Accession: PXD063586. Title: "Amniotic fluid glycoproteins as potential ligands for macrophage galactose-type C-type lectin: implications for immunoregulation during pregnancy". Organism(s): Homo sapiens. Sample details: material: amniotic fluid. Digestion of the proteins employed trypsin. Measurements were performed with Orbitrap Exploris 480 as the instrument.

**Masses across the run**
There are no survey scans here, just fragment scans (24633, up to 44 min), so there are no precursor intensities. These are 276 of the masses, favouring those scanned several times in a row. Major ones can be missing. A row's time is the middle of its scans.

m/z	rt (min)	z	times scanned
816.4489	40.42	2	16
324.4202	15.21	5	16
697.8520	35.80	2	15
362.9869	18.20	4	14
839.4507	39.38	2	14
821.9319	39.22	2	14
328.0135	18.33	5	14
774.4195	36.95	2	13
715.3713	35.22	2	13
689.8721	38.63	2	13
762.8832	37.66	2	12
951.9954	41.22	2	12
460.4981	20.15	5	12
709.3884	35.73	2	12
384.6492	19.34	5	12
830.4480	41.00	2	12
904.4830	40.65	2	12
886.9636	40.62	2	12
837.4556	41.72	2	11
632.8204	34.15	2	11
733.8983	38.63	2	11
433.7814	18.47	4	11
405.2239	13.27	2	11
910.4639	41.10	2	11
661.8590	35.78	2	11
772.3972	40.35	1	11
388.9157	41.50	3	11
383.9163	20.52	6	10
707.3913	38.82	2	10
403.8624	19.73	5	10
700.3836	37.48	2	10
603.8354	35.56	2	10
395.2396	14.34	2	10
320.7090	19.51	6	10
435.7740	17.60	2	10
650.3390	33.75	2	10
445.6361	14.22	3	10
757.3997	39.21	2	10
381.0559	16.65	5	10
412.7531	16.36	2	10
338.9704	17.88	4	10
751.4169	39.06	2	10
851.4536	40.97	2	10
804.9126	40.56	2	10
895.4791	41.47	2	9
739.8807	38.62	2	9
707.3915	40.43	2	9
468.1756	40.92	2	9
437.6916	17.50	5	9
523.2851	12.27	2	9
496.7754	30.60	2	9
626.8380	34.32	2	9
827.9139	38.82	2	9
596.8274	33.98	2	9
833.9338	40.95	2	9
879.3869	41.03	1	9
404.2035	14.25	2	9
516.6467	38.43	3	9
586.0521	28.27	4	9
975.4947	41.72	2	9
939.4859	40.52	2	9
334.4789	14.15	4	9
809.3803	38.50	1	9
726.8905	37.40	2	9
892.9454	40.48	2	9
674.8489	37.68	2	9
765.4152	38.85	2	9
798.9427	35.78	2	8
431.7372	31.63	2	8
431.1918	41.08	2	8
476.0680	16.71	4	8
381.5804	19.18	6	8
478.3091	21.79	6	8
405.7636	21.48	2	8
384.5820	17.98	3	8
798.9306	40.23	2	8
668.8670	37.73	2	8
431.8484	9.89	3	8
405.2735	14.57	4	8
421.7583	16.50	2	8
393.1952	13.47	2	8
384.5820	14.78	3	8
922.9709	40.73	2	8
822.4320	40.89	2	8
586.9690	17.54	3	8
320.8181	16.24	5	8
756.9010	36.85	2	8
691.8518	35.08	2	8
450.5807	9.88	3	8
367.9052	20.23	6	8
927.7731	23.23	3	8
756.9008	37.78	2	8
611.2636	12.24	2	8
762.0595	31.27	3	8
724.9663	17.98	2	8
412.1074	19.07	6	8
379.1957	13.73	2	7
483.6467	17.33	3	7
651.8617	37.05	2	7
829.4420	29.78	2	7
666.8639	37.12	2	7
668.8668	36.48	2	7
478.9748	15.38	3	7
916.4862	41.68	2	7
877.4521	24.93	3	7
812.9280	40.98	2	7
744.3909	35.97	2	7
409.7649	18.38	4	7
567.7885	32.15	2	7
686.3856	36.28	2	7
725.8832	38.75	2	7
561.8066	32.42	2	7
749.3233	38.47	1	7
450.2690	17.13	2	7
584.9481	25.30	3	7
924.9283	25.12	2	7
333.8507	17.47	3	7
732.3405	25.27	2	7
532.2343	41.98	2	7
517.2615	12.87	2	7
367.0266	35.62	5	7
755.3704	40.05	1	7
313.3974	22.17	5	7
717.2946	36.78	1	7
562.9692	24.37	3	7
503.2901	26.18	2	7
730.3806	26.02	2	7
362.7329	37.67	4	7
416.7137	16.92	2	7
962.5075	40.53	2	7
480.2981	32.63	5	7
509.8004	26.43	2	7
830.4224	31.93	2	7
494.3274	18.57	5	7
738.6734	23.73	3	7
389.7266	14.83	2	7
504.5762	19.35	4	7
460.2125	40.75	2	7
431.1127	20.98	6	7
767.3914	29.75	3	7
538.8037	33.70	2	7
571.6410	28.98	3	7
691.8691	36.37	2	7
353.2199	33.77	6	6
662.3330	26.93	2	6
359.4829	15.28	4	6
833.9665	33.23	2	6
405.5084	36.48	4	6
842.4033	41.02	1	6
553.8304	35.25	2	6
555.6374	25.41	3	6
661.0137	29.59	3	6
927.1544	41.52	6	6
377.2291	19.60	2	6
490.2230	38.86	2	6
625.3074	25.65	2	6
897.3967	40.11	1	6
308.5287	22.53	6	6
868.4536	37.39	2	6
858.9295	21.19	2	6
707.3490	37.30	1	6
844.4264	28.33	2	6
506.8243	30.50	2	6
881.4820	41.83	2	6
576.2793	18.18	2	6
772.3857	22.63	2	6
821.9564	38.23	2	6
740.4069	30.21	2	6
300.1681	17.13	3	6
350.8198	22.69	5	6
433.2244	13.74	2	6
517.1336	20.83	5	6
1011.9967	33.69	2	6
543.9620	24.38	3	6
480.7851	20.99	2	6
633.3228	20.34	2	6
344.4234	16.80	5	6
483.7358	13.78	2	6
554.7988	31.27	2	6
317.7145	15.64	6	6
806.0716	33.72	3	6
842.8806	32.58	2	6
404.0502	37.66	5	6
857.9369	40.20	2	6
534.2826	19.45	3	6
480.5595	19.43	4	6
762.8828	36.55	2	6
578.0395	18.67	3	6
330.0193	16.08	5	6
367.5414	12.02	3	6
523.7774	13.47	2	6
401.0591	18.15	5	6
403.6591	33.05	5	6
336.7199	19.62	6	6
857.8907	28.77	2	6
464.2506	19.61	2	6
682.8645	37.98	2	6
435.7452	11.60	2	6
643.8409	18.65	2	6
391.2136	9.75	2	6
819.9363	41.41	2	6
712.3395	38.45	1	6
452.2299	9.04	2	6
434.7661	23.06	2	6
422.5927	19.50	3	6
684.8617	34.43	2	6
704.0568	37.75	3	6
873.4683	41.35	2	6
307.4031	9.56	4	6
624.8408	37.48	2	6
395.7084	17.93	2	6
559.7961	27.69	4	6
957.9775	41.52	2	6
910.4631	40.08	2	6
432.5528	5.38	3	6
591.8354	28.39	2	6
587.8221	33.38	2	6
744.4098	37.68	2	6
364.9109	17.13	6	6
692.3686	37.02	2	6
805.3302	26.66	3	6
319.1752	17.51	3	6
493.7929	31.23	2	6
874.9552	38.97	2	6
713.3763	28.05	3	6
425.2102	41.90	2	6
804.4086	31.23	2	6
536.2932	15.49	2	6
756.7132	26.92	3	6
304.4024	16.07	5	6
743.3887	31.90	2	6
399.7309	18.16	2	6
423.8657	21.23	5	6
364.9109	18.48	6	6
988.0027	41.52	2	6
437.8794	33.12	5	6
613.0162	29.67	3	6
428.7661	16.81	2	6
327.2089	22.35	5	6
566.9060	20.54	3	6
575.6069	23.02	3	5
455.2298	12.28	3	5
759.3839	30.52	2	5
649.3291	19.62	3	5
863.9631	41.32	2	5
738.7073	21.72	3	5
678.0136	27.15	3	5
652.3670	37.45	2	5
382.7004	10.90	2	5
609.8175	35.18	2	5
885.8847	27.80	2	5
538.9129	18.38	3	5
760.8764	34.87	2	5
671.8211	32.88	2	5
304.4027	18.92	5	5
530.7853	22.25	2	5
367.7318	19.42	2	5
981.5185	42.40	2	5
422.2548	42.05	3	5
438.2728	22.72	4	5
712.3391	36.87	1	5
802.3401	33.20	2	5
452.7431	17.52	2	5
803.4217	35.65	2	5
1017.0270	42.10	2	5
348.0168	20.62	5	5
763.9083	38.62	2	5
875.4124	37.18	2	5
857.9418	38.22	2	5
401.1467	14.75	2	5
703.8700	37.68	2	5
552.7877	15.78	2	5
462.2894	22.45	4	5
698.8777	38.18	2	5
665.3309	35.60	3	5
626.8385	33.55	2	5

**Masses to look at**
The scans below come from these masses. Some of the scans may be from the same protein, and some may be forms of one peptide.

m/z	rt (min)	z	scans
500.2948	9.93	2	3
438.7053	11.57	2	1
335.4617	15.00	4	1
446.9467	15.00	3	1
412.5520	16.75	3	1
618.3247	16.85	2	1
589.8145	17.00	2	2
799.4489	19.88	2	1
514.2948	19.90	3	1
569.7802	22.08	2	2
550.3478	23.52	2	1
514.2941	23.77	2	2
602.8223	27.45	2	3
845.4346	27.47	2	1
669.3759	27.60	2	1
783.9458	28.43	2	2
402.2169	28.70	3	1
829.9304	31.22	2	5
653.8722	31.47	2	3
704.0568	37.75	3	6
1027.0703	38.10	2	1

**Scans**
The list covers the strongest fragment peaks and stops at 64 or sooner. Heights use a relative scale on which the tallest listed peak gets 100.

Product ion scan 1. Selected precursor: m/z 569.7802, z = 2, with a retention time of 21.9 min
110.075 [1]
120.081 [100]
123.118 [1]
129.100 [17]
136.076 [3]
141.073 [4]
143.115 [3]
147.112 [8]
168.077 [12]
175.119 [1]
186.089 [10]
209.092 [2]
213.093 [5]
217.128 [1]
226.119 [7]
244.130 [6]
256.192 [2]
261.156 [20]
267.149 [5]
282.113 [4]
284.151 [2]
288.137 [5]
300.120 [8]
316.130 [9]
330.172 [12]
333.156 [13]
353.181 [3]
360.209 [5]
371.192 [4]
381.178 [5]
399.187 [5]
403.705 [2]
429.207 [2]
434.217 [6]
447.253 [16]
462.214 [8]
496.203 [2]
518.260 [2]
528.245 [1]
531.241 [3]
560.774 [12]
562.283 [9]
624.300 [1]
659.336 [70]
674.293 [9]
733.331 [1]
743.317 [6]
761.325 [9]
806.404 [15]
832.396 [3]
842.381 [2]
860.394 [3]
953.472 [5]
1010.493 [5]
Top candidate: QGFFPDSVNK, 99%
Source protein: Apolipoprotein B-100 (APOB, P04114)
Explained peaks: [(120.081, "imm(F)"), (147.112, "y_1"), (168.077, "b_2-H2O"), (186.089, "b_2"), (244.130, "y_2-NH3"), (261.156, "y_2"), (300.120, "PDS internal"), (316.130, "b_3-NH3"), (330.172, "y_6^2"), (333.156, "b_3"), (399.187, "PDSV internal"), (403.705, "y_7^2"), (447.253, "y_4"), (462.214, "b_4-H2O"), (560.774, "prec-H2O^2"), (562.283, "y_5"), (659.336, "y_6"), (674.293, "b_6-H2O"), (761.325, "b_7-H2O"), (806.404, "y_7"), (860.394, "b_8-H2O"), (953.472, "y_8"), (1010.493, "y_9")]

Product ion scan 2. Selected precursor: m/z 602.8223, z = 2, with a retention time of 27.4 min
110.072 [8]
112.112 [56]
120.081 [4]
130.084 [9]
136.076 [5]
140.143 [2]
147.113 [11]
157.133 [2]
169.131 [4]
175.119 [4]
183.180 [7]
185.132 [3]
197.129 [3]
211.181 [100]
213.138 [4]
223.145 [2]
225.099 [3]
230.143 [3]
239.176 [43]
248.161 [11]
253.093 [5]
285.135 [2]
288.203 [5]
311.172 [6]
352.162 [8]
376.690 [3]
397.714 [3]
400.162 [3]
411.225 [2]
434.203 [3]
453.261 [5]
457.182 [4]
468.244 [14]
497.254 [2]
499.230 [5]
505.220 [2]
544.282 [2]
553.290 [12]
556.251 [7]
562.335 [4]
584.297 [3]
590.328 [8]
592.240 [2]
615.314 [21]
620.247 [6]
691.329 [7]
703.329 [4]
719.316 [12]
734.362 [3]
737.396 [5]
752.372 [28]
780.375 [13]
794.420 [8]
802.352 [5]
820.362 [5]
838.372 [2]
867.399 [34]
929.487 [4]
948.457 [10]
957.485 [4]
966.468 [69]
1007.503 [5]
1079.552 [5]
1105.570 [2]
Top candidate: (+26)-VLVDHFGYTK, 35%
Source protein: Apolipoprotein B-100 (APOB, P04114), if the peptide is right
Explained peaks: [(110.072, "imm(H)"), (120.081, "imm(F)"), (130.084, "y_1-NH3"), (136.076, "imm(Y)"), (147.113, "y_1"), (211.181, "a_2"), (225.099, "DH-CO internal"), (239.176, "b_2"), (248.161, "y_2"), (253.093, "DH internal"), (285.135, "HF internal"), (352.162, "VDH internal"), (376.690, "y_6^2"), (397.714, "b_7^2"), (400.162, "DHF internal"), (411.225, "y_3"), (434.203, "y_7^2"), (457.182, "DHFG internal"), (468.244, "y_4"), (499.230, "VDHF internal"), (505.220, "HFGY internal"), (562.335, "a_5"), (590.328, "b_5"), (615.314, "y_5"), (734.362, "y_6-H2O"), (737.396, "b_6"), (752.372, "y_6"), (794.420, "b_7"), (867.399, "y_7"), (929.487, "a_8"), (948.457, "y_8-H2O"), (957.485, "b_8"), (966.468, "y_8"), (1079.552, "y_9")]

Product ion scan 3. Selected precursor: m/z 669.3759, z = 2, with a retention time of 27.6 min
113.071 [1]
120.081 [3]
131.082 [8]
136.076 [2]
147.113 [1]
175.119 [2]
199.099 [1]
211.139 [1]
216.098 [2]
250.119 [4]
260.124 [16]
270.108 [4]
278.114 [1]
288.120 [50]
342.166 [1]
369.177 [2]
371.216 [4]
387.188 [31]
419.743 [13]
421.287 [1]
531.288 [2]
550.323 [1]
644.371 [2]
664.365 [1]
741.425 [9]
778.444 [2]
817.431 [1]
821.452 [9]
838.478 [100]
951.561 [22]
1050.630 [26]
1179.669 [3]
Top candidate: (cam)-TEVIPPLIENR, 70% or TE(cam)VIPPLIENR, 10%
The doubt is over which residue is modified.
Source protein: Apolipoprotein B-100 (APOB, P04114)
Explained peaks for the leading candidate: [(131.082, "a_1"), (175.119, "y_1"), (260.124, "a_2"), (270.108, "b_2-H2O"), (288.120, "b_2"), (369.177, "b_3-H2O"), (371.216, "y_6^2"), (387.188, "b_3"), (419.743, "y_7^2"), (531.288, "y_4"), (550.323, "PPLIE internal"), (644.371, "y_5"), (664.365, "PPLIEN internal"), (741.425, "y_6"), (821.452, "y_7-NH3"), (838.478, "y_7"), (951.561, "y_8"), (1050.630, "y_9"), (1179.669, "y_10")]

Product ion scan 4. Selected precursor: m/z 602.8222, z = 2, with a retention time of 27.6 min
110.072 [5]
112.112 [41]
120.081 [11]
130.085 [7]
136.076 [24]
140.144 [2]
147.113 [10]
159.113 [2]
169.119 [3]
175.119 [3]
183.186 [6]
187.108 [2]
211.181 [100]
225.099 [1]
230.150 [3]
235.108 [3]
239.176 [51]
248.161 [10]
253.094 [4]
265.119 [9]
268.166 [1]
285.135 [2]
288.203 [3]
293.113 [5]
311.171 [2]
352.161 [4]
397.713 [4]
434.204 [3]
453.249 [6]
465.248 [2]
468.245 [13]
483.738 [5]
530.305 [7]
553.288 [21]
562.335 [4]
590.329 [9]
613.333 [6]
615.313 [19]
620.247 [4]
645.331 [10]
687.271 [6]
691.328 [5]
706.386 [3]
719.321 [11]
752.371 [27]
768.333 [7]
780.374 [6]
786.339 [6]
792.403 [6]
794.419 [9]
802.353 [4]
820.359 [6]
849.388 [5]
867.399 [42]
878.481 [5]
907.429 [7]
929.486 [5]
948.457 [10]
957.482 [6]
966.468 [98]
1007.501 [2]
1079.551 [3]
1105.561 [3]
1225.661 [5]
Top candidate: unidentified

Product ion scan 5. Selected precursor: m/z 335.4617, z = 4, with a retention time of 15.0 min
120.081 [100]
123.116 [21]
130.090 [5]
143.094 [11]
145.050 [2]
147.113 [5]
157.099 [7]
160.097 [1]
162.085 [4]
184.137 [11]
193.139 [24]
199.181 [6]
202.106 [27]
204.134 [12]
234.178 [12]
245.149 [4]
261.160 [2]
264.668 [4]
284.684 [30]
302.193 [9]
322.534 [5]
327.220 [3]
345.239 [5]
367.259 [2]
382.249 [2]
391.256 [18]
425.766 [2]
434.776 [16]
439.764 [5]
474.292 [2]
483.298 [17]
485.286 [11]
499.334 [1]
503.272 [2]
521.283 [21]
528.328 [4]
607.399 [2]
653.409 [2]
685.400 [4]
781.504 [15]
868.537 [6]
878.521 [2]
Top candidate: FIIPSPK(cam)RPVK, 70%
Source protein: Apolipoprotein B-100 (APOB, P04114), if the peptide is right
Explained peaks: [(120.081, "imm(F)"), (147.113, "y_1"), (261.160, "b_2"), (322.534, "y_8^3"), (391.256, "y_6^2"), (425.766, "y_7-H2O^2"), (434.776, "y_7^2"), (474.292, "y_8-H2O^2"), (483.298, "y_8^2"), (499.334, "y_4"), (781.504, "y_6"), (868.537, "y_7")]

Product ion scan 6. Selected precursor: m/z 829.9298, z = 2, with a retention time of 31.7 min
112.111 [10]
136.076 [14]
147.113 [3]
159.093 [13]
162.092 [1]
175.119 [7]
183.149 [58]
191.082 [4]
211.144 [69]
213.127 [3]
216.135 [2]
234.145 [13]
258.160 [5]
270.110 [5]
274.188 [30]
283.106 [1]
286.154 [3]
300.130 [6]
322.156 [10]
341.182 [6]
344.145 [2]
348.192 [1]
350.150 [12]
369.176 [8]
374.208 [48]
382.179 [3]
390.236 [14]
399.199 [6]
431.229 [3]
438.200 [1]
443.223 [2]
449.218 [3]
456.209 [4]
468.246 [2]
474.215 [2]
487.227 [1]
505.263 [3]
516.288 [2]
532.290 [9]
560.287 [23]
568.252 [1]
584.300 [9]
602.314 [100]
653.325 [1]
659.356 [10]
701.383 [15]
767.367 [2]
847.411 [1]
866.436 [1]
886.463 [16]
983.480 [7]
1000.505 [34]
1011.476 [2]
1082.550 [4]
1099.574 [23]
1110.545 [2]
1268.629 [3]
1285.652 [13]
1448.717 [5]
Top candidate: (+26)-ALYWVNGQVPDGVSK, 90%
Source protein: Apolipoprotein B-100 (APOB, P04114)
Explained peaks: [(136.076, "imm(Y)"), (147.113, "y_1"), (159.093, "imm(W)"), (183.149, "a_2"), (211.144, "b_2"), (216.135, "y_2-H2O"), (234.145, "y_2"), (258.160, "WV-CO internal"), (270.110, "PDG internal"), (286.154, "WV internal"), (300.130, "NGQ internal"), (322.156, "YW-CO internal"), (350.150, "YW internal"), (369.176, "VPDG internal"), (374.208, "b_3"), (390.236, "y_4"), (399.199, "VNGQ internal"), (449.218, "YWV internal"), (456.209, "PDGVS internal"), (505.263, "y_5"), (532.290, "a_4"), (560.287, "b_4"), (584.300, "y_6-H2O"), (602.314, "y_6"), (659.356, "b_5"), (701.383, "y_7"), (886.463, "y_9"), (983.480, "y_10-NH3"), (1000.505, "y_10"), (1082.550, "y_11-NH3"), (1099.574, "y_11"), (1268.629, "y_12-NH3"), (1285.652, "y_12"), (1448.717, "y_13")]

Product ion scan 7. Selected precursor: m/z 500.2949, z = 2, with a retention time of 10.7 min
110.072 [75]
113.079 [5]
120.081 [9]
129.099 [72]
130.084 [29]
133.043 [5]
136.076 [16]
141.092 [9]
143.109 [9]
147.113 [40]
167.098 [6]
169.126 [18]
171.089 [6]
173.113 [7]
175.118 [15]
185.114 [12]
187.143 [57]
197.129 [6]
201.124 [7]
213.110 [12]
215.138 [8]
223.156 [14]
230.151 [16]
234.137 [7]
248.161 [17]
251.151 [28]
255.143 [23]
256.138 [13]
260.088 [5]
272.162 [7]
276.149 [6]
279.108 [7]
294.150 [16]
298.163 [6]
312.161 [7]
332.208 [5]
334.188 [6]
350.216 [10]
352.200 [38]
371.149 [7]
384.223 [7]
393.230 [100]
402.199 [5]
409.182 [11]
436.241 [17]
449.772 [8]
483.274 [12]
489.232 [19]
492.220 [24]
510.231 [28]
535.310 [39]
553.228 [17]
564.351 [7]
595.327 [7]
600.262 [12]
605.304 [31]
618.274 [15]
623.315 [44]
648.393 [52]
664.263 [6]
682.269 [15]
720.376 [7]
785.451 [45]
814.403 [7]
Top candidate: TLHLVSTTK, 99%
Source protein: Apolipoprotein B-100 (APOB, P04114)
Explained peaks: [(110.072, "imm(H)"), (130.084, "y_1-NH3"), (147.113, "y_1"), (187.143, "a_2"), (197.129, "b_2-H2O"), (215.138, "b_2"), (223.156, "LH-CO internal"), (230.151, "y_2-H2O"), (248.161, "y_2"), (251.151, "LH internal"), (334.188, "b_3-H2O"), (350.216, "HLV internal"), (352.200, "b_3"), (384.223, "y_7-H2O^2"), (393.230, "y_7^2"), (436.241, "y_4"), (449.772, "y_8^2"), (535.310, "y_5"), (564.351, "b_5"), (648.393, "y_6"), (785.451, "y_7")]

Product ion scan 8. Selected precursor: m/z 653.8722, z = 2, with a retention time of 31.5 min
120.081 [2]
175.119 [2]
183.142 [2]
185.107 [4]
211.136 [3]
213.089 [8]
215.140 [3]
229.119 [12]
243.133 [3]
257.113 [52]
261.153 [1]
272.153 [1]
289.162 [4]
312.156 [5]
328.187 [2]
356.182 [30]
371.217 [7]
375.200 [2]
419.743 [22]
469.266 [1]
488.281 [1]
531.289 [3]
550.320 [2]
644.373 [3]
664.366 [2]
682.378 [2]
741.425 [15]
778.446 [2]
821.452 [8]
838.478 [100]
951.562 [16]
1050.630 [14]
Top candidate: (+26)-TEVIPPLIENR, 75%
Source protein: Apolipoprotein B-100 (APOB, P04114), if the peptide is right
Explained peaks: [(175.119, "y_1"), (215.140, "IE-CO internal"), (229.119, "a_2"), (243.133, "IE internal"), (257.113, "b_2"), (289.162, "y_2"), (328.187, "a_3"), (356.182, "b_3"), (371.217, "y_6^2"), (419.743, "y_7^2"), (469.266, "b_4"), (531.289, "y_4"), (550.320, "PPLIE internal"), (644.373, "y_5"), (664.366, "PPLIEN internal"), (741.425, "y_6"), (821.452, "y_7-NH3"), (838.478, "y_7"), (951.562, "y_8"), (1050.630, "y_9")]

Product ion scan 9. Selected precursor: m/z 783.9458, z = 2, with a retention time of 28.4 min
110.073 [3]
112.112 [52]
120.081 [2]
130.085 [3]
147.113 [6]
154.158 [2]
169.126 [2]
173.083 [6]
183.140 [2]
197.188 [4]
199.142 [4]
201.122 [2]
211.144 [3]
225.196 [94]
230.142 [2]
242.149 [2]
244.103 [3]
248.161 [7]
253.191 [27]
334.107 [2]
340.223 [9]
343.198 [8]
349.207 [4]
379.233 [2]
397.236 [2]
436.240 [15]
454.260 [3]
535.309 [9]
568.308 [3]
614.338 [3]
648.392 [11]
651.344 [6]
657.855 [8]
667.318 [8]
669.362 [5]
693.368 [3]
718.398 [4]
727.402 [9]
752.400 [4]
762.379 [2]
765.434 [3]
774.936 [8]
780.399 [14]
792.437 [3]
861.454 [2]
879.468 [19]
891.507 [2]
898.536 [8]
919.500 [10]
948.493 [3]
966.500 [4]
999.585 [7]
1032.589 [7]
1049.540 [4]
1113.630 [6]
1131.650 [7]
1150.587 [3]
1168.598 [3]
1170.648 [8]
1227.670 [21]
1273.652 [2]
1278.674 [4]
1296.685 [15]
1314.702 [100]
Against scan 7, this peptide measures about 567.30 Da heavier. Shared peaks include scan 7's y_1, y_2, y_4, y_5 and y_6. Shifted by that mass: that scan's b_3 to 919.500 (b_9 here), b_5 to 1131.650 (b_11 here).
Top candidate: (+26)-LLSGGNTLHLVSTTK, 55%
Source protein: Apolipoprotein B-100 (APOB, P04114), if the peptide is right
Explained peaks: [(110.073, "imm(H)"), (112.112, "a_1"), (130.085, "y_1-NH3"), (147.113, "y_1"), (201.122, "LS internal"), (225.196, "a_2"), (248.161, "y_2"), (253.191, "b_2"), (340.223, "b_3"), (349.207, "y_3"), (379.233, "b_4-H2O"), (436.240, "y_4"), (535.309, "y_5"), (568.308, "b_6"), (614.338, "y_12^2"), (648.392, "y_6"), (651.344, "b_7-H2O"), (657.855, "y_13^2"), (669.362, "b_7"), (774.936, "prec-H2O^2"), (891.507, "a_9"), (898.536, "y_8"), (919.500, "b_9"), (999.585, "y_9"), (1032.589, "b_10"), (1113.630, "y_10"), (1131.650, "b_11"), (1170.648, "y_11"), (1227.670, "y_12"), (1296.685, "y_13-H2O"), (1314.702, "y_13")]

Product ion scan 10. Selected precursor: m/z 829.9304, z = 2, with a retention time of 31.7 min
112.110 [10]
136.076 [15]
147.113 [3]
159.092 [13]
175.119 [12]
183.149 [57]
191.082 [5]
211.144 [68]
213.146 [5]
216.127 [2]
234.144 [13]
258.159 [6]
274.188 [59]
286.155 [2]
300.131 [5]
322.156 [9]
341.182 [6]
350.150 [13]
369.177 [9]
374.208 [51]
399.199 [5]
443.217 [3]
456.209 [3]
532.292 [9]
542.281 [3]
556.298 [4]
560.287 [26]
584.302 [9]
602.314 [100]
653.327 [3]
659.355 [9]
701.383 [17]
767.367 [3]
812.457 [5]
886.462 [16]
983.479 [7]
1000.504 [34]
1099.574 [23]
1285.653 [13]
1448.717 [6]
Same precursor as scan 6 and at about the same time. Shared peaks include that scan's y_2, y_6, y_7, y_9, y_10, y_11, y_12 and y_13.
Top candidate: (+26)-ALYWVNGQVPDGVSK, 90%
Source protein: Apolipoprotein B-100 (APOB, P04114)
Explained peaks: [(136.076, "imm(Y)"), (147.113, "y_1"), (159.092, "imm(W)"), (183.149, "a_2"), (211.144, "b_2"), (234.144, "y_2"), (258.159, "WV-CO internal"), (286.155, "WV internal"), (300.131, "NGQ internal"), (322.156, "YW-CO internal"), (350.150, "YW internal"), (369.177, "VPDG internal"), (374.208, "b_3"), (399.199, "VNGQ internal"), (456.209, "PDGVS internal"), (532.292, "a_4"), (542.281, "b_4-H2O"), (560.287, "b_4"), (584.302, "y_6-H2O"), (602.314, "y_6"), (659.355, "b_5"), (701.383, "y_7"), (886.462, "y_9"), (983.479, "y_10-NH3"), (1000.504, "y_10"), (1099.574, "y_11"), (1285.653, "y_12"), (1448.717, "y_13")]

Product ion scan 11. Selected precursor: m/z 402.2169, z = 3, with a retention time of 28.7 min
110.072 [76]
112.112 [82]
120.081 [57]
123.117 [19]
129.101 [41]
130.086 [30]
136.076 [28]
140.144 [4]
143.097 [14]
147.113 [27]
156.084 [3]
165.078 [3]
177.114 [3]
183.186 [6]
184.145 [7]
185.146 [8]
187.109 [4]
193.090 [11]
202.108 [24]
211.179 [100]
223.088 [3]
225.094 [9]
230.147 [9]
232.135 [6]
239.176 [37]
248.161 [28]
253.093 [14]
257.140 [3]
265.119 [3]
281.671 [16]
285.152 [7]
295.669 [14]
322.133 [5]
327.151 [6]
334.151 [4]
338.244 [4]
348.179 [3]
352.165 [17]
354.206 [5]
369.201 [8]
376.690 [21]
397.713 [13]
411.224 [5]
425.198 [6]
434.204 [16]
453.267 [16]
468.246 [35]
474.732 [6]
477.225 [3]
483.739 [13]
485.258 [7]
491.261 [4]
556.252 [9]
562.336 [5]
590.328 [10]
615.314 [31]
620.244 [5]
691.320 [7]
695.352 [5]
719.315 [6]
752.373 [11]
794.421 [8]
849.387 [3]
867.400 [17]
Top candidate: (+26)-VLVDHFGYTK, 85%
Source protein: Apolipoprotein B-100 (APOB, P04114)
Explained peaks: [(110.072, "imm(H)"), (120.081, "imm(F)"), (129.101, "y_1-H2O"), (130.086, "y_1-NH3"), (136.076, "imm(Y)"), (147.113, "y_1"), (211.179, "a_2"), (230.147, "y_2-H2O"), (239.176, "b_2"), (248.161, "y_2"), (253.093, "DH internal"), (265.119, "YT internal"), (295.669, "b_5^2"), (338.244, "b_3"), (352.165, "VDH internal"), (369.201, "b_6^2"), (376.690, "y_6^2"), (397.713, "b_7^2"), (411.224, "y_3"), (425.198, "y_7-H2O^2"), (434.204, "y_7^2"), (453.267, "b_4"), (468.246, "y_4"), (474.732, "y_8-H2O^2"), (483.739, "y_8^2"), (562.336, "a_5"), (590.328, "b_5"), (615.314, "y_5"), (752.373, "y_6"), (794.421, "b_7"), (849.387, "y_7-H2O"), (867.400, "y_7")]

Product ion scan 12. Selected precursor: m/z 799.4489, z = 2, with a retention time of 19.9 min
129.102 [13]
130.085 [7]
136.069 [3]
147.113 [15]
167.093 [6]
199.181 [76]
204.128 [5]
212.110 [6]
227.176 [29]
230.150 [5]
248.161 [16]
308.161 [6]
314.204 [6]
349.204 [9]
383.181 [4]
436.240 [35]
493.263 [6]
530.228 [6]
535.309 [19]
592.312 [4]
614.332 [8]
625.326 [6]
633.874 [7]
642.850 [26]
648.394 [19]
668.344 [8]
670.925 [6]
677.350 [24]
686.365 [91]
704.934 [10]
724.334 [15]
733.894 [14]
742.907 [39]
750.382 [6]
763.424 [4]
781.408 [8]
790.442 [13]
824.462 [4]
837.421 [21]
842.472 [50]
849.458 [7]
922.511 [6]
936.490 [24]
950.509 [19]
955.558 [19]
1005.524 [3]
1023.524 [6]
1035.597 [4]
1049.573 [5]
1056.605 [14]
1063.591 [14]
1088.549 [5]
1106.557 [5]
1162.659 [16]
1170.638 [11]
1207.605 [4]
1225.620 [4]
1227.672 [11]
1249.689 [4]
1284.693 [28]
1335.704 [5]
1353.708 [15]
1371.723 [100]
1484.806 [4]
Compared with scan 7, this peptide measures about 598.31 Da heavier. Recurring here: scan 7's y_1, y_2, y_4, y_5 and y_6. Shifted by that mass: scan 7's b_3 to 950.509 (b_9 here), b_5 to 1162.659 (b_11 here).
Top candidate: LLSGGNTLH(cam)LVSTTK, 90%
Source protein: Apolipoprotein B-100 (APOB, P04114)
Explained peaks: [(129.102, "y_1-H2O"), (130.085, "y_1-NH3"), (147.113, "y_1"), (199.181, "a_2"), (227.176, "b_2"), (230.150, "y_2-H2O"), (248.161, "y_2"), (314.204, "b_3"), (349.204, "y_3"), (436.240, "y_4"), (535.309, "y_5"), (625.326, "b_7-H2O"), (642.850, "y_12^2"), (648.394, "y_6"), (686.365, "y_13^2"), (742.907, "y_14^2"), (790.442, "prec-H2O^2"), (824.462, "y_7-H2O"), (842.472, "y_7"), (922.511, "a_9"), (950.509, "b_9"), (955.558, "y_8"), (1035.597, "a_10"), (1056.605, "y_9"), (1063.591, "b_10"), (1162.659, "b_11"), (1170.638, "y_10"), (1227.672, "y_11"), (1249.689, "b_12"), (1284.693, "y_12"), (1353.708, "y_13-H2O"), (1371.723, "y_13"), (1484.806, "y_14")]

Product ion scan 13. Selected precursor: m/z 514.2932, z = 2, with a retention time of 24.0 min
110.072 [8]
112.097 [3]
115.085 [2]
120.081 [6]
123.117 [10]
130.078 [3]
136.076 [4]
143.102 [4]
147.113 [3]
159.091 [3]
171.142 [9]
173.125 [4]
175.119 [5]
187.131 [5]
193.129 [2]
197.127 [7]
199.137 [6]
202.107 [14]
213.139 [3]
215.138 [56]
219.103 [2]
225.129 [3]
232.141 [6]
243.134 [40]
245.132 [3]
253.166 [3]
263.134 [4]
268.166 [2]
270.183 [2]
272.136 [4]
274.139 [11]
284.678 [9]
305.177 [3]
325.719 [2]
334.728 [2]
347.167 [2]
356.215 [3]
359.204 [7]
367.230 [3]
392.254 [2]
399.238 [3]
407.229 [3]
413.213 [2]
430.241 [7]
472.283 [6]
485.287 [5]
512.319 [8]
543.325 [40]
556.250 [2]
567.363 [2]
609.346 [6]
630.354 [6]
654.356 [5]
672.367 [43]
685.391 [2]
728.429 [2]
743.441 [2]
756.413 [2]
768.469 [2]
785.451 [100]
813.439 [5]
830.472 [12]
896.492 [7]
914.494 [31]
Top candidate: LELELRPTG, 99%
Source protein: Apolipoprotein B-100 (APOB, P04114)
Explained peaks: [(215.138, "a_2"), (243.134, "b_2"), (274.139, "y_3"), (356.215, "b_3"), (399.238, "ELR internal"), (413.213, "y_4-NH3"), (430.241, "y_4"), (512.319, "LELR internal"), (543.325, "y_5"), (654.356, "y_6-H2O"), (672.367, "y_6"), (785.451, "y_7"), (896.492, "y_8-H2O"), (914.494, "y_8")]

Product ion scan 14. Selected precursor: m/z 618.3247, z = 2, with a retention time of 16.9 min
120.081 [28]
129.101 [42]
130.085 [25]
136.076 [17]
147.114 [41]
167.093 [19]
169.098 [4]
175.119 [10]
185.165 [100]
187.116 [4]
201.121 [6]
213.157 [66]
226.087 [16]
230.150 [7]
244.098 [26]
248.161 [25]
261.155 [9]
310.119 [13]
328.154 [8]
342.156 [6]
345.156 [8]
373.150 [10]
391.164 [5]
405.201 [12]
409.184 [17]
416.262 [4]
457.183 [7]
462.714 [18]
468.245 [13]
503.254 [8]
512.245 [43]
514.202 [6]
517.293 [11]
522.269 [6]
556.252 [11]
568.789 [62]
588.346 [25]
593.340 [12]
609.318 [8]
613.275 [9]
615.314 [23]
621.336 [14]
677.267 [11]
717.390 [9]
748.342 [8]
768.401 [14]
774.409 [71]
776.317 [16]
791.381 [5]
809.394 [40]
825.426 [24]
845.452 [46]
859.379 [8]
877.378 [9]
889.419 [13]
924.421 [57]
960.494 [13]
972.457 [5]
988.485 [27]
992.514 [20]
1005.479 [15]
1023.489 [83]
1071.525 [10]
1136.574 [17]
Relative to scan 11, this peptide measures about 31.01 Da heavier. Shared peaks include that scan's y_1, y_2, y_4 and y_5. Shifted by that mass: scan 11's b_5 to 621.336, b_7 to 825.426.
Top candidate: VLVDH(cam)FGYTK, 75%
Source protein: Apolipoprotein B-100 (APOB, P04114), if the peptide is right
Explained peaks: [(120.081, "imm(F)"), (129.101, "y_1-H2O"), (130.085, "y_1-NH3"), (136.076, "imm(Y)"), (147.114, "y_1"), (185.165, "a_2"), (213.157, "b_2"), (230.150, "y_2-H2O"), (248.161, "y_2"), (342.156, "H(cam)F internal"), (405.201, "y_6^2"), (409.184, "VDH(cam) internal"), (457.183, "DH(cam)F internal"), (462.714, "y_7^2"), (468.245, "y_4"), (512.245, "y_8^2"), (514.202, "DH(cam)FG internal"), (522.269, "LVDH(cam) internal"), (556.252, "VDH(cam)F internal"), (568.789, "y_9^2"), (593.340, "a_5"), (609.318, "prec-H2O^2"), (615.314, "y_5"), (621.336, "b_5"), (768.401, "b_6"), (791.381, "y_6-H2O"), (809.394, "y_6"), (825.426, "b_7"), (924.421, "y_7"), (960.494, "a_8"), (988.485, "b_8"), (1005.479, "y_8-H2O"), (1023.489, "y_8"), (1071.525, "b_9-H2O"), (1136.574, "y_9")]

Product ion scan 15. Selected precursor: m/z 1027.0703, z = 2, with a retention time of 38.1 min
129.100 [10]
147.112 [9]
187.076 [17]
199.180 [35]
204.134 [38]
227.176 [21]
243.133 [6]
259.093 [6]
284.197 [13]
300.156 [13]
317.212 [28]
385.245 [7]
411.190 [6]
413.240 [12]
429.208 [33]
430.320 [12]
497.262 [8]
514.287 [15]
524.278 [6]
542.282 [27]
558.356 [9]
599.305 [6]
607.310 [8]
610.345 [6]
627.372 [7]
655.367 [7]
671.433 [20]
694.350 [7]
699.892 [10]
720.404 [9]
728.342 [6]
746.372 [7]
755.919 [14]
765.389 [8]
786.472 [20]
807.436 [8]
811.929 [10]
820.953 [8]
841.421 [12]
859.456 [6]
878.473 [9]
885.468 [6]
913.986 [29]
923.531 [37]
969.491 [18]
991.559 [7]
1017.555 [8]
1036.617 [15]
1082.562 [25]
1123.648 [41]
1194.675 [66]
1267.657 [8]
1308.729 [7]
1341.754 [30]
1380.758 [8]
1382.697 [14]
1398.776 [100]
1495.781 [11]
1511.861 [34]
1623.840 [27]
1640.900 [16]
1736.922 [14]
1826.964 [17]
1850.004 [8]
Top candidate: ILGEELGFASLHDLQLLGK, 99%
Source protein: Apolipoprotein B-100 (APOB, P04114)
Explained peaks: [(147.112, "y_1"), (199.180, "a_2"), (204.134, "y_2"), (227.176, "b_2"), (243.133, "EL internal"), (259.093, "EE internal"), (284.197, "b_3"), (300.156, "LGE internal"), (385.245, "a_4"), (413.240, "b_4"), (514.287, "a_5"), (542.282, "b_5"), (558.356, "y_5"), (627.372, "a_6"), (655.367, "b_6"), (699.892, "y_13^2"), (786.472, "y_7"), (820.953, "y_15^2"), (859.456, "b_8"), (885.468, "y_16^2"), (913.986, "y_17^2"), (923.531, "y_8"), (1036.617, "y_9"), (1123.648, "y_10"), (1194.675, "y_11"), (1267.657, "b_12"), (1341.754, "y_12"), (1380.758, "y_13-H2O"), (1382.697, "b_13"), (1398.776, "y_13"), (1495.781, "b_14"), (1511.861, "y_14"), (1623.840, "b_15"), (1640.900, "y_15"), (1736.922, "b_16"), (1826.964, "y_17"), (1850.004, "b_17")]

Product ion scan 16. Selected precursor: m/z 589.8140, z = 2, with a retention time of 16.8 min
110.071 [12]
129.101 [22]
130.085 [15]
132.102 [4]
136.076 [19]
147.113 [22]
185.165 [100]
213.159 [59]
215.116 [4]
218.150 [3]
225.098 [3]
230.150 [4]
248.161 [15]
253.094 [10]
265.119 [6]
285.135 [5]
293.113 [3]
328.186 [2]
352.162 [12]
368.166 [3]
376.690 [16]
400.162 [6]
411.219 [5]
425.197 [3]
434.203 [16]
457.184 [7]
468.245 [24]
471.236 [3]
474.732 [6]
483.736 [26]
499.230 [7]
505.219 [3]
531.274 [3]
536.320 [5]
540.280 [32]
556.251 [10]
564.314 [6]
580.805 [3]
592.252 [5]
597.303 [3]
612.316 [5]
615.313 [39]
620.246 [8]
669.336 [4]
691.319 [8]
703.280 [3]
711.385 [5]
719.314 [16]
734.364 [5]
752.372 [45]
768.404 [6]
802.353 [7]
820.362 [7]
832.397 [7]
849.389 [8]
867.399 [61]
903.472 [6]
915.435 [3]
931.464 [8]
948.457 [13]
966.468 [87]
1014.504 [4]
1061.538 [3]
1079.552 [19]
Relative to scan 11, this peptide measures about 26.02 Da lighter. Recurring here: that scan's y_3, y_4, y_5, y_6, y_6^2, y_7, y_7^2 and y_8^2. Shifted by that mass: that scan's b_2 to 213.159, b_5 to 564.314, b_7 to 768.404.
Top candidate: VLVDHFGYTK, 99%
Source protein: Apolipoprotein B-100 (APOB, P04114)
Explained peaks: [(110.071, "imm(H)"), (129.101, "y_1-H2O"), (130.085, "y_1-NH3"), (136.076, "imm(Y)"), (147.113, "y_1"), (185.165, "a_2"), (213.159, "b_2"), (225.098, "DH-CO internal"), (230.150, "y_2-H2O"), (248.161, "y_2"), (253.094, "DH internal"), (265.119, "YT internal"), (285.135, "HF internal"), (328.186, "LVD internal"), (352.162, "VDH internal"), (376.690, "y_6^2"), (400.162, "DHF internal"), (411.219, "y_3"), (425.197, "y_7-H2O^2"), (434.203, "y_7^2"), (457.184, "DHFG internal"), (468.245, "y_4"), (474.732, "y_8-H2O^2"), (483.736, "y_8^2"), (499.230, "VDHF internal"), (505.219, "HFGY internal"), (531.274, "y_9-H2O^2"), (536.320, "a_5"), (540.280, "y_9^2"), (564.314, "b_5"), (580.805, "prec-H2O^2"), (597.303, "y_5-H2O"), (615.313, "y_5"), (711.385, "b_6"), (734.364, "y_6-H2O"), (752.372, "y_6"), (768.404, "b_7"), (849.389, "y_7-H2O"), (867.399, "y_7"), (903.472, "a_8"), (931.464, "b_8"), (948.457, "y_8-H2O"), (966.468, "y_8"), (1014.504, "b_9-H2O"), (1061.538, "y_9-H2O"), (1079.552, "y_9")]

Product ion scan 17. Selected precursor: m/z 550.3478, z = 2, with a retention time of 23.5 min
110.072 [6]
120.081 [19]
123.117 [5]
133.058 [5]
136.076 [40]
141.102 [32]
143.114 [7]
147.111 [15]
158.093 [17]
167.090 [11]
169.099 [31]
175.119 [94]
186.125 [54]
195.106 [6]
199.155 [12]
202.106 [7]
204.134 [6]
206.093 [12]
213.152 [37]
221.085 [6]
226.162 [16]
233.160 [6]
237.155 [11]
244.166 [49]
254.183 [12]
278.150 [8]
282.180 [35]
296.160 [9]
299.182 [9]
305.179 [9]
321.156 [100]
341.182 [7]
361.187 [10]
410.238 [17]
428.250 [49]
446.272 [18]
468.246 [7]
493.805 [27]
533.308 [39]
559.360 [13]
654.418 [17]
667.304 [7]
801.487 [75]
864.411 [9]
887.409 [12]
Top candidate: LK(cam)FIIPSPK, 85%
Source protein: Apolipoprotein B-100 (APOB, P04114)
Explained peaks: [(120.081, "imm(F)"), (147.111, "y_1"), (244.166, "y_2"), (282.180, "b_2-NH3"), (410.238, "y_4-H2O"), (428.250, "y_4"), (446.272, "b_3"), (493.805, "y_8^2"), (559.360, "b_4"), (654.418, "y_6"), (801.487, "y_7")]

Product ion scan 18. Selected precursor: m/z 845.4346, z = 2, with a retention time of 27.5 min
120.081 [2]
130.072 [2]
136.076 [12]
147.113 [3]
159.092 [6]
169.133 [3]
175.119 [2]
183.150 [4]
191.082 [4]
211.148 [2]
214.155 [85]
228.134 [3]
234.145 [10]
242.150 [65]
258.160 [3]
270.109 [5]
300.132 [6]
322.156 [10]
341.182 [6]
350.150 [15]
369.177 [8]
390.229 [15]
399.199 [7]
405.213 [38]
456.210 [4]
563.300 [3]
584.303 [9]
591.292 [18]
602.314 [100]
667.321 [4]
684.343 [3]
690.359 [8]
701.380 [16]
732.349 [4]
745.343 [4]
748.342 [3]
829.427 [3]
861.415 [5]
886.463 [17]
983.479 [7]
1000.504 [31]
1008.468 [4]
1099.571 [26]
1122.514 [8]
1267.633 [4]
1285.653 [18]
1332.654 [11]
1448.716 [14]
Relative to scan 10, this peptide measures about 31.01 Da heavier. Recurring here: scan 10's y_2, y_6, y_7, y_9, y_10, y_11, y_12 and y_13. Moved by the same mass: scan 10's b_2 to 242.150, b_3 to 405.213, b_4 to 591.292, b_5 to 690.359.
Top candidate: (cam)-ALYWVNGQVPDGVSK, 75%
Source protein: Apolipoprotein B-100 (APOB, P04114), if the peptide is right
Explained peaks: [(136.076, "imm(Y)"), (147.113, "y_1"), (159.092, "imm(W)"), (214.155, "a_2"), (228.134, "QV internal"), (234.145, "y_2"), (242.150, "b_2"), (270.109, "PDG internal"), (300.132, "NGQ internal"), (322.156, "YW-CO internal"), (350.150, "YW internal"), (369.177, "VPDG internal"), (399.199, "VNGQ internal"), (405.213, "b_3"), (456.210, "PDGVS internal"), (563.300, "a_4"), (584.303, "y_6-H2O"), (591.292, "b_4"), (602.314, "y_6"), (690.359, "b_5"), (701.380, "y_7"), (886.463, "y_9"), (983.479, "y_10-NH3"), (1000.504, "y_10"), (1099.571, "y_11"), (1267.633, "y_12-H2O"), (1285.653, "y_12"), (1448.716, "y_13")]

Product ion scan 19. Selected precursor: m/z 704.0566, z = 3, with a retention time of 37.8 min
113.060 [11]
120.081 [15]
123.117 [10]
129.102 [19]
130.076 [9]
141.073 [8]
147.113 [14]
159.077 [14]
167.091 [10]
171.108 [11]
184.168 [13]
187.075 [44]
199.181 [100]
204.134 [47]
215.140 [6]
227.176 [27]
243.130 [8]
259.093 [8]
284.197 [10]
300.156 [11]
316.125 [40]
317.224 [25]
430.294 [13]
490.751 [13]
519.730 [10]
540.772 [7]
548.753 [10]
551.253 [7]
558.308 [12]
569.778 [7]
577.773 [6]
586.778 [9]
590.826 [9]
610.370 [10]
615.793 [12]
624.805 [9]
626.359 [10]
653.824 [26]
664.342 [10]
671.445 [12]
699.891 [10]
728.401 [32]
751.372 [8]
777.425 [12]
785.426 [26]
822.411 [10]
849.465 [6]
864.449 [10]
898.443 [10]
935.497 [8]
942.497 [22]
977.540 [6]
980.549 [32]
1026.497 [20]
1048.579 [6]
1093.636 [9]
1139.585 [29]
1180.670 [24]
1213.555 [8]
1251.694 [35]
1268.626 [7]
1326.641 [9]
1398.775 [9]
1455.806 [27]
Relative to scan 15, this peptide measures about 57.02 Da heavier. Shared peaks include that scan's b_2, b_3, y_1 and y_2. Shifted by that mass: scan 15's y_8 to 980.549, y_9 to 1093.636, y_10 to 1180.670, y_12 to 1398.775, y_13 to 1455.806.
Top candidate: ILGEELGFASLH(cam)DLQLLGK, 60% or ILGEELGFASLHD(cam)LQLLGK, 10%
The doubt is over which residue is modified.
Source protein: Apolipoprotein B-100 (APOB, P04114), if the peptide is right
Explained peaks for the leading candidate: [(120.081, "imm(F)"), (129.102, "y_1-H2O"), (147.113, "y_1"), (159.077, "AS internal"), (199.181, "a_2"), (204.134, "y_2"), (227.176, "b_2"), (259.093, "EE internal"), (284.197, "b_3"), (300.156, "LGE internal"), (626.359, "y_11^2"), (671.445, "y_6"), (699.891, "y_12^2"), (728.401, "y_13^2"), (849.465, "y_15^2"), (942.497, "y_17^2"), (980.549, "y_8"), (1093.636, "y_9"), (1180.670, "y_10"), (1398.775, "y_12"), (1455.806, "y_13")]

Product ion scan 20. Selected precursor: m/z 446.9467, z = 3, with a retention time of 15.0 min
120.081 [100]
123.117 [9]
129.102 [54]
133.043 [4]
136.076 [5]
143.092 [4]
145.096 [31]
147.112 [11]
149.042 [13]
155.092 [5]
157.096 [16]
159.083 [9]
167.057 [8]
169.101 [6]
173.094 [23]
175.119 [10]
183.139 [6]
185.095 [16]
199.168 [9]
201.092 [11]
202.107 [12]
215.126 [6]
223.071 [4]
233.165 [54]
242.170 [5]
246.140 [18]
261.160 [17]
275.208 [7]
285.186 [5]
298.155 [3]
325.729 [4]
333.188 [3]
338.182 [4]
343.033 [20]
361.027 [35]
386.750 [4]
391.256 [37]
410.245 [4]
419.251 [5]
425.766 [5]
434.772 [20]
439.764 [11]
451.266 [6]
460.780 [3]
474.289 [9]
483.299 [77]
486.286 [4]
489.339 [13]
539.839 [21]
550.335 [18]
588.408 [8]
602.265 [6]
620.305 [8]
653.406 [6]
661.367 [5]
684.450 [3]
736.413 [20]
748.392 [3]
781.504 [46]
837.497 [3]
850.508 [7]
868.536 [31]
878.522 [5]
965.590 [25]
Top candidate: FIIPSPK(cam)RPVK, 70%
Source protein: Apolipoprotein B-100 (APOB, P04114), if the peptide is right
Explained peaks: [(120.081, "imm(F)"), (129.102, "y_1-H2O"), (147.112, "y_1"), (233.165, "a_2"), (261.160, "b_2"), (391.256, "y_6^2"), (425.766, "y_7-H2O^2"), (434.772, "y_7^2"), (474.289, "y_8-H2O^2"), (483.299, "y_8^2"), (539.839, "y_9^2"), (684.450, "y_5"), (781.504, "y_6"), (868.536, "y_7"), (965.590, "y_8")]

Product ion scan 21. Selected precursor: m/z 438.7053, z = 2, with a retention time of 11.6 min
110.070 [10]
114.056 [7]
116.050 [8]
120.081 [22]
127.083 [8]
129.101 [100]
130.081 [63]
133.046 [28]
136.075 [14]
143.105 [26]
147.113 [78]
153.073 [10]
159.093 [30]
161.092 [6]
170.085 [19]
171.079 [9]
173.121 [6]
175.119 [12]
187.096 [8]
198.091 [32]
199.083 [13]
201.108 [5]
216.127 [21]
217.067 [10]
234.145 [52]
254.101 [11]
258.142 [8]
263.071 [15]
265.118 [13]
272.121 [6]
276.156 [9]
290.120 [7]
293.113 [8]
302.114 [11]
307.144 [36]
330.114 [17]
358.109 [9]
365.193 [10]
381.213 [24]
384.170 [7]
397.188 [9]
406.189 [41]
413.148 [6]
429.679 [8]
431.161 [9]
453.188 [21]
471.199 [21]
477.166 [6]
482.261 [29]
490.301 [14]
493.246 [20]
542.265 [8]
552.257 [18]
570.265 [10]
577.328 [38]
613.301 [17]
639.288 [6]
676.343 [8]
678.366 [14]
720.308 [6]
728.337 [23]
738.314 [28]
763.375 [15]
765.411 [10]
Top candidate: QS(-h2o)WSVC(cam)K, 80%
Source protein: Apolipoprotein B-100 (APOB, P04114), if the peptide is right
Explained peaks: [(147.113, "y_1"), (159.093, "imm(W)"), (198.091, "b_2"), (290.120, "y_2-NH3"), (307.144, "y_2"), (384.170, "b_3"), (453.188, "b_4-H2O"), (471.199, "b_4"), (493.246, "y_4"), (552.257, "b_5-H2O"), (570.265, "b_5")]

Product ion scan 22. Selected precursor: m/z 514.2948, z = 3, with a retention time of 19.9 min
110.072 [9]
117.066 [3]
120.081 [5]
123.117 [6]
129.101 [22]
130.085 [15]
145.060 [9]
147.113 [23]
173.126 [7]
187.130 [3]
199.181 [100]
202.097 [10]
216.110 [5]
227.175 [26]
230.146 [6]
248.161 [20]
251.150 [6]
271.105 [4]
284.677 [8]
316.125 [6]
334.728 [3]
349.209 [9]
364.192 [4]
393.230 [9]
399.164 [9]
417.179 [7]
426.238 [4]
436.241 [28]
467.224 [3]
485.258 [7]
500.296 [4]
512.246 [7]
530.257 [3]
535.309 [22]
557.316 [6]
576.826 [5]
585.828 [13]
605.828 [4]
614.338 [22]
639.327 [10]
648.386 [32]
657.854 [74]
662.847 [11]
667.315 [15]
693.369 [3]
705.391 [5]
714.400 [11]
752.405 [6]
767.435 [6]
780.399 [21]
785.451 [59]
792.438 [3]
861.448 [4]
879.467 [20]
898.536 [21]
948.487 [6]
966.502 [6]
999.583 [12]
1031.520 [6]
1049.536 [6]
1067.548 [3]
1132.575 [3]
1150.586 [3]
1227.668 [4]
Relative to scan 12, this peptide measures about 57.02 Da lighter. Recurring here: that scan's b_2, y_1, y_2, y_3, y_4 and y_5. Shifted by that mass, divided by the ion's charge: that scan's y_7 to 785.451, y_8 to 898.536, y_9 to 999.583, y_12 to 1227.668, y_12^2 to 614.338.
Top candidate: LLSGGNTLHLVSTTK, 99%
Source protein: Apolipoprotein B-100 (APOB, P04114)
Explained peaks: [(110.072, "imm(H)"), (117.066, "SG-CO internal"), (129.101, "y_1-H2O"), (130.085, "y_1-NH3"), (145.060, "SG internal"), (147.113, "y_1"), (199.181, "a_2"), (227.175, "b_2"), (248.161, "y_2"), (251.150, "LH internal"), (316.125, "SGGN internal"), (349.209, "y_3"), (393.230, "y_7^2"), (436.241, "y_4"), (500.296, "y_9^2"), (535.309, "y_5"), (557.316, "y_10^2"), (576.826, "y_11-H2O^2"), (585.828, "y_11^2"), (605.828, "y_12-NH3^2"), (614.338, "y_12^2"), (657.854, "y_13^2"), (705.391, "y_14-H2O^2"), (714.400, "y_14^2"), (767.435, "y_7-H2O"), (785.451, "y_7"), (898.536, "y_8"), (999.583, "y_9"), (1227.668, "y_12")]

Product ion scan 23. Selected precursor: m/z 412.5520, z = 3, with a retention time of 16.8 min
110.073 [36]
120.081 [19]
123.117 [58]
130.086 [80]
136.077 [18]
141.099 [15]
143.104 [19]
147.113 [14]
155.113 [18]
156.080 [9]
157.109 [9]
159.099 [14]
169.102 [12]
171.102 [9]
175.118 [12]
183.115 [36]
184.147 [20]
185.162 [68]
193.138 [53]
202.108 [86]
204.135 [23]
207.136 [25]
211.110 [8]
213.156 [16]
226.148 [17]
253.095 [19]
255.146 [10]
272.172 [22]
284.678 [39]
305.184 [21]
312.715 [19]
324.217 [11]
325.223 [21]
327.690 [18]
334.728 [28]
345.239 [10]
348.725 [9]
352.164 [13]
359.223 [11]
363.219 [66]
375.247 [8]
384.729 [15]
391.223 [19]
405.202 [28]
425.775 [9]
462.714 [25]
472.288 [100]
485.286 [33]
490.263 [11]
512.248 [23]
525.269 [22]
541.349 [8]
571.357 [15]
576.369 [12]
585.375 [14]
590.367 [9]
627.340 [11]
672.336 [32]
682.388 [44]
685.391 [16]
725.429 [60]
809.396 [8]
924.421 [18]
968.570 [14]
Top candidate: none found

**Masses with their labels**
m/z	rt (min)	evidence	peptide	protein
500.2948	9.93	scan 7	TLHLVSTTK	APOB
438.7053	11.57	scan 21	QS(-h2o)WSVC(cam)K (uncertain)	APOB, if the peptide is right
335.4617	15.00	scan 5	FIIPSPK(cam)RPVK (uncertain)	APOB, if the peptide is right
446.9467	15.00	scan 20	FIIPSPK(cam)RPVK (uncertain)	APOB, if the peptide is right
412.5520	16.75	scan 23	unlabelled	-
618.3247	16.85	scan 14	VLVDH(cam)FGYTK (uncertain)	APOB, if the peptide is right
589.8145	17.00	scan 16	VLVDHFGYTK	APOB
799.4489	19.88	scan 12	LLSGGNTLH(cam)LVSTTK	APOB
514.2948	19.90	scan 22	LLSGGNTLHLVSTTK	APOB
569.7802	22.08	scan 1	QGFFPDSVNK	APOB
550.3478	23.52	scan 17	LK(cam)FIIPSPK	APOB
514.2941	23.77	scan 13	LELELRPTG	APOB
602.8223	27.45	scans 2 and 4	(+26)-VLVDHFGYTK (only a guess)	APOB, if the peptide is right
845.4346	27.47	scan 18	(cam)-ALYWVNGQVPDGVSK (uncertain)	APOB, if the peptide is right
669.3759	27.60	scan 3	(cam)-TEVIPPLIENR (site uncertain)	APOB
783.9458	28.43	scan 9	(+26)-LLSGGNTLHLVSTTK (uncertain)	APOB, if the peptide is right
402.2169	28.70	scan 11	(+26)-VLVDHFGYTK	APOB
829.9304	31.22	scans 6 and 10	(+26)-ALYWVNGQVPDGVSK	APOB
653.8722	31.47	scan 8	(+26)-TEVIPPLIENR (uncertain)	APOB, if the peptide is right
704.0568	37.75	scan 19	ILGEELGFASLH(cam)DLQLLGK (uncertain)	APOB, if the peptide is right
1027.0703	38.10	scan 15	ILGEELGFASLHDLQLLGK	APOB

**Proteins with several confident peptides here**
- Scans 1, 3, 6, 7, 10, 11, 12, 13, 15, 16, 17 and 22: 9 peptides of Apolipoprotein B-100 (APOB, P04114). These scans cover residues 708-742, 779-797, 922-930, 935-960 and 1001-1009 of its 4563 residues. Scans 2, 5, 8, 9, 14, 18, 19, 20 and 21 may belong here too.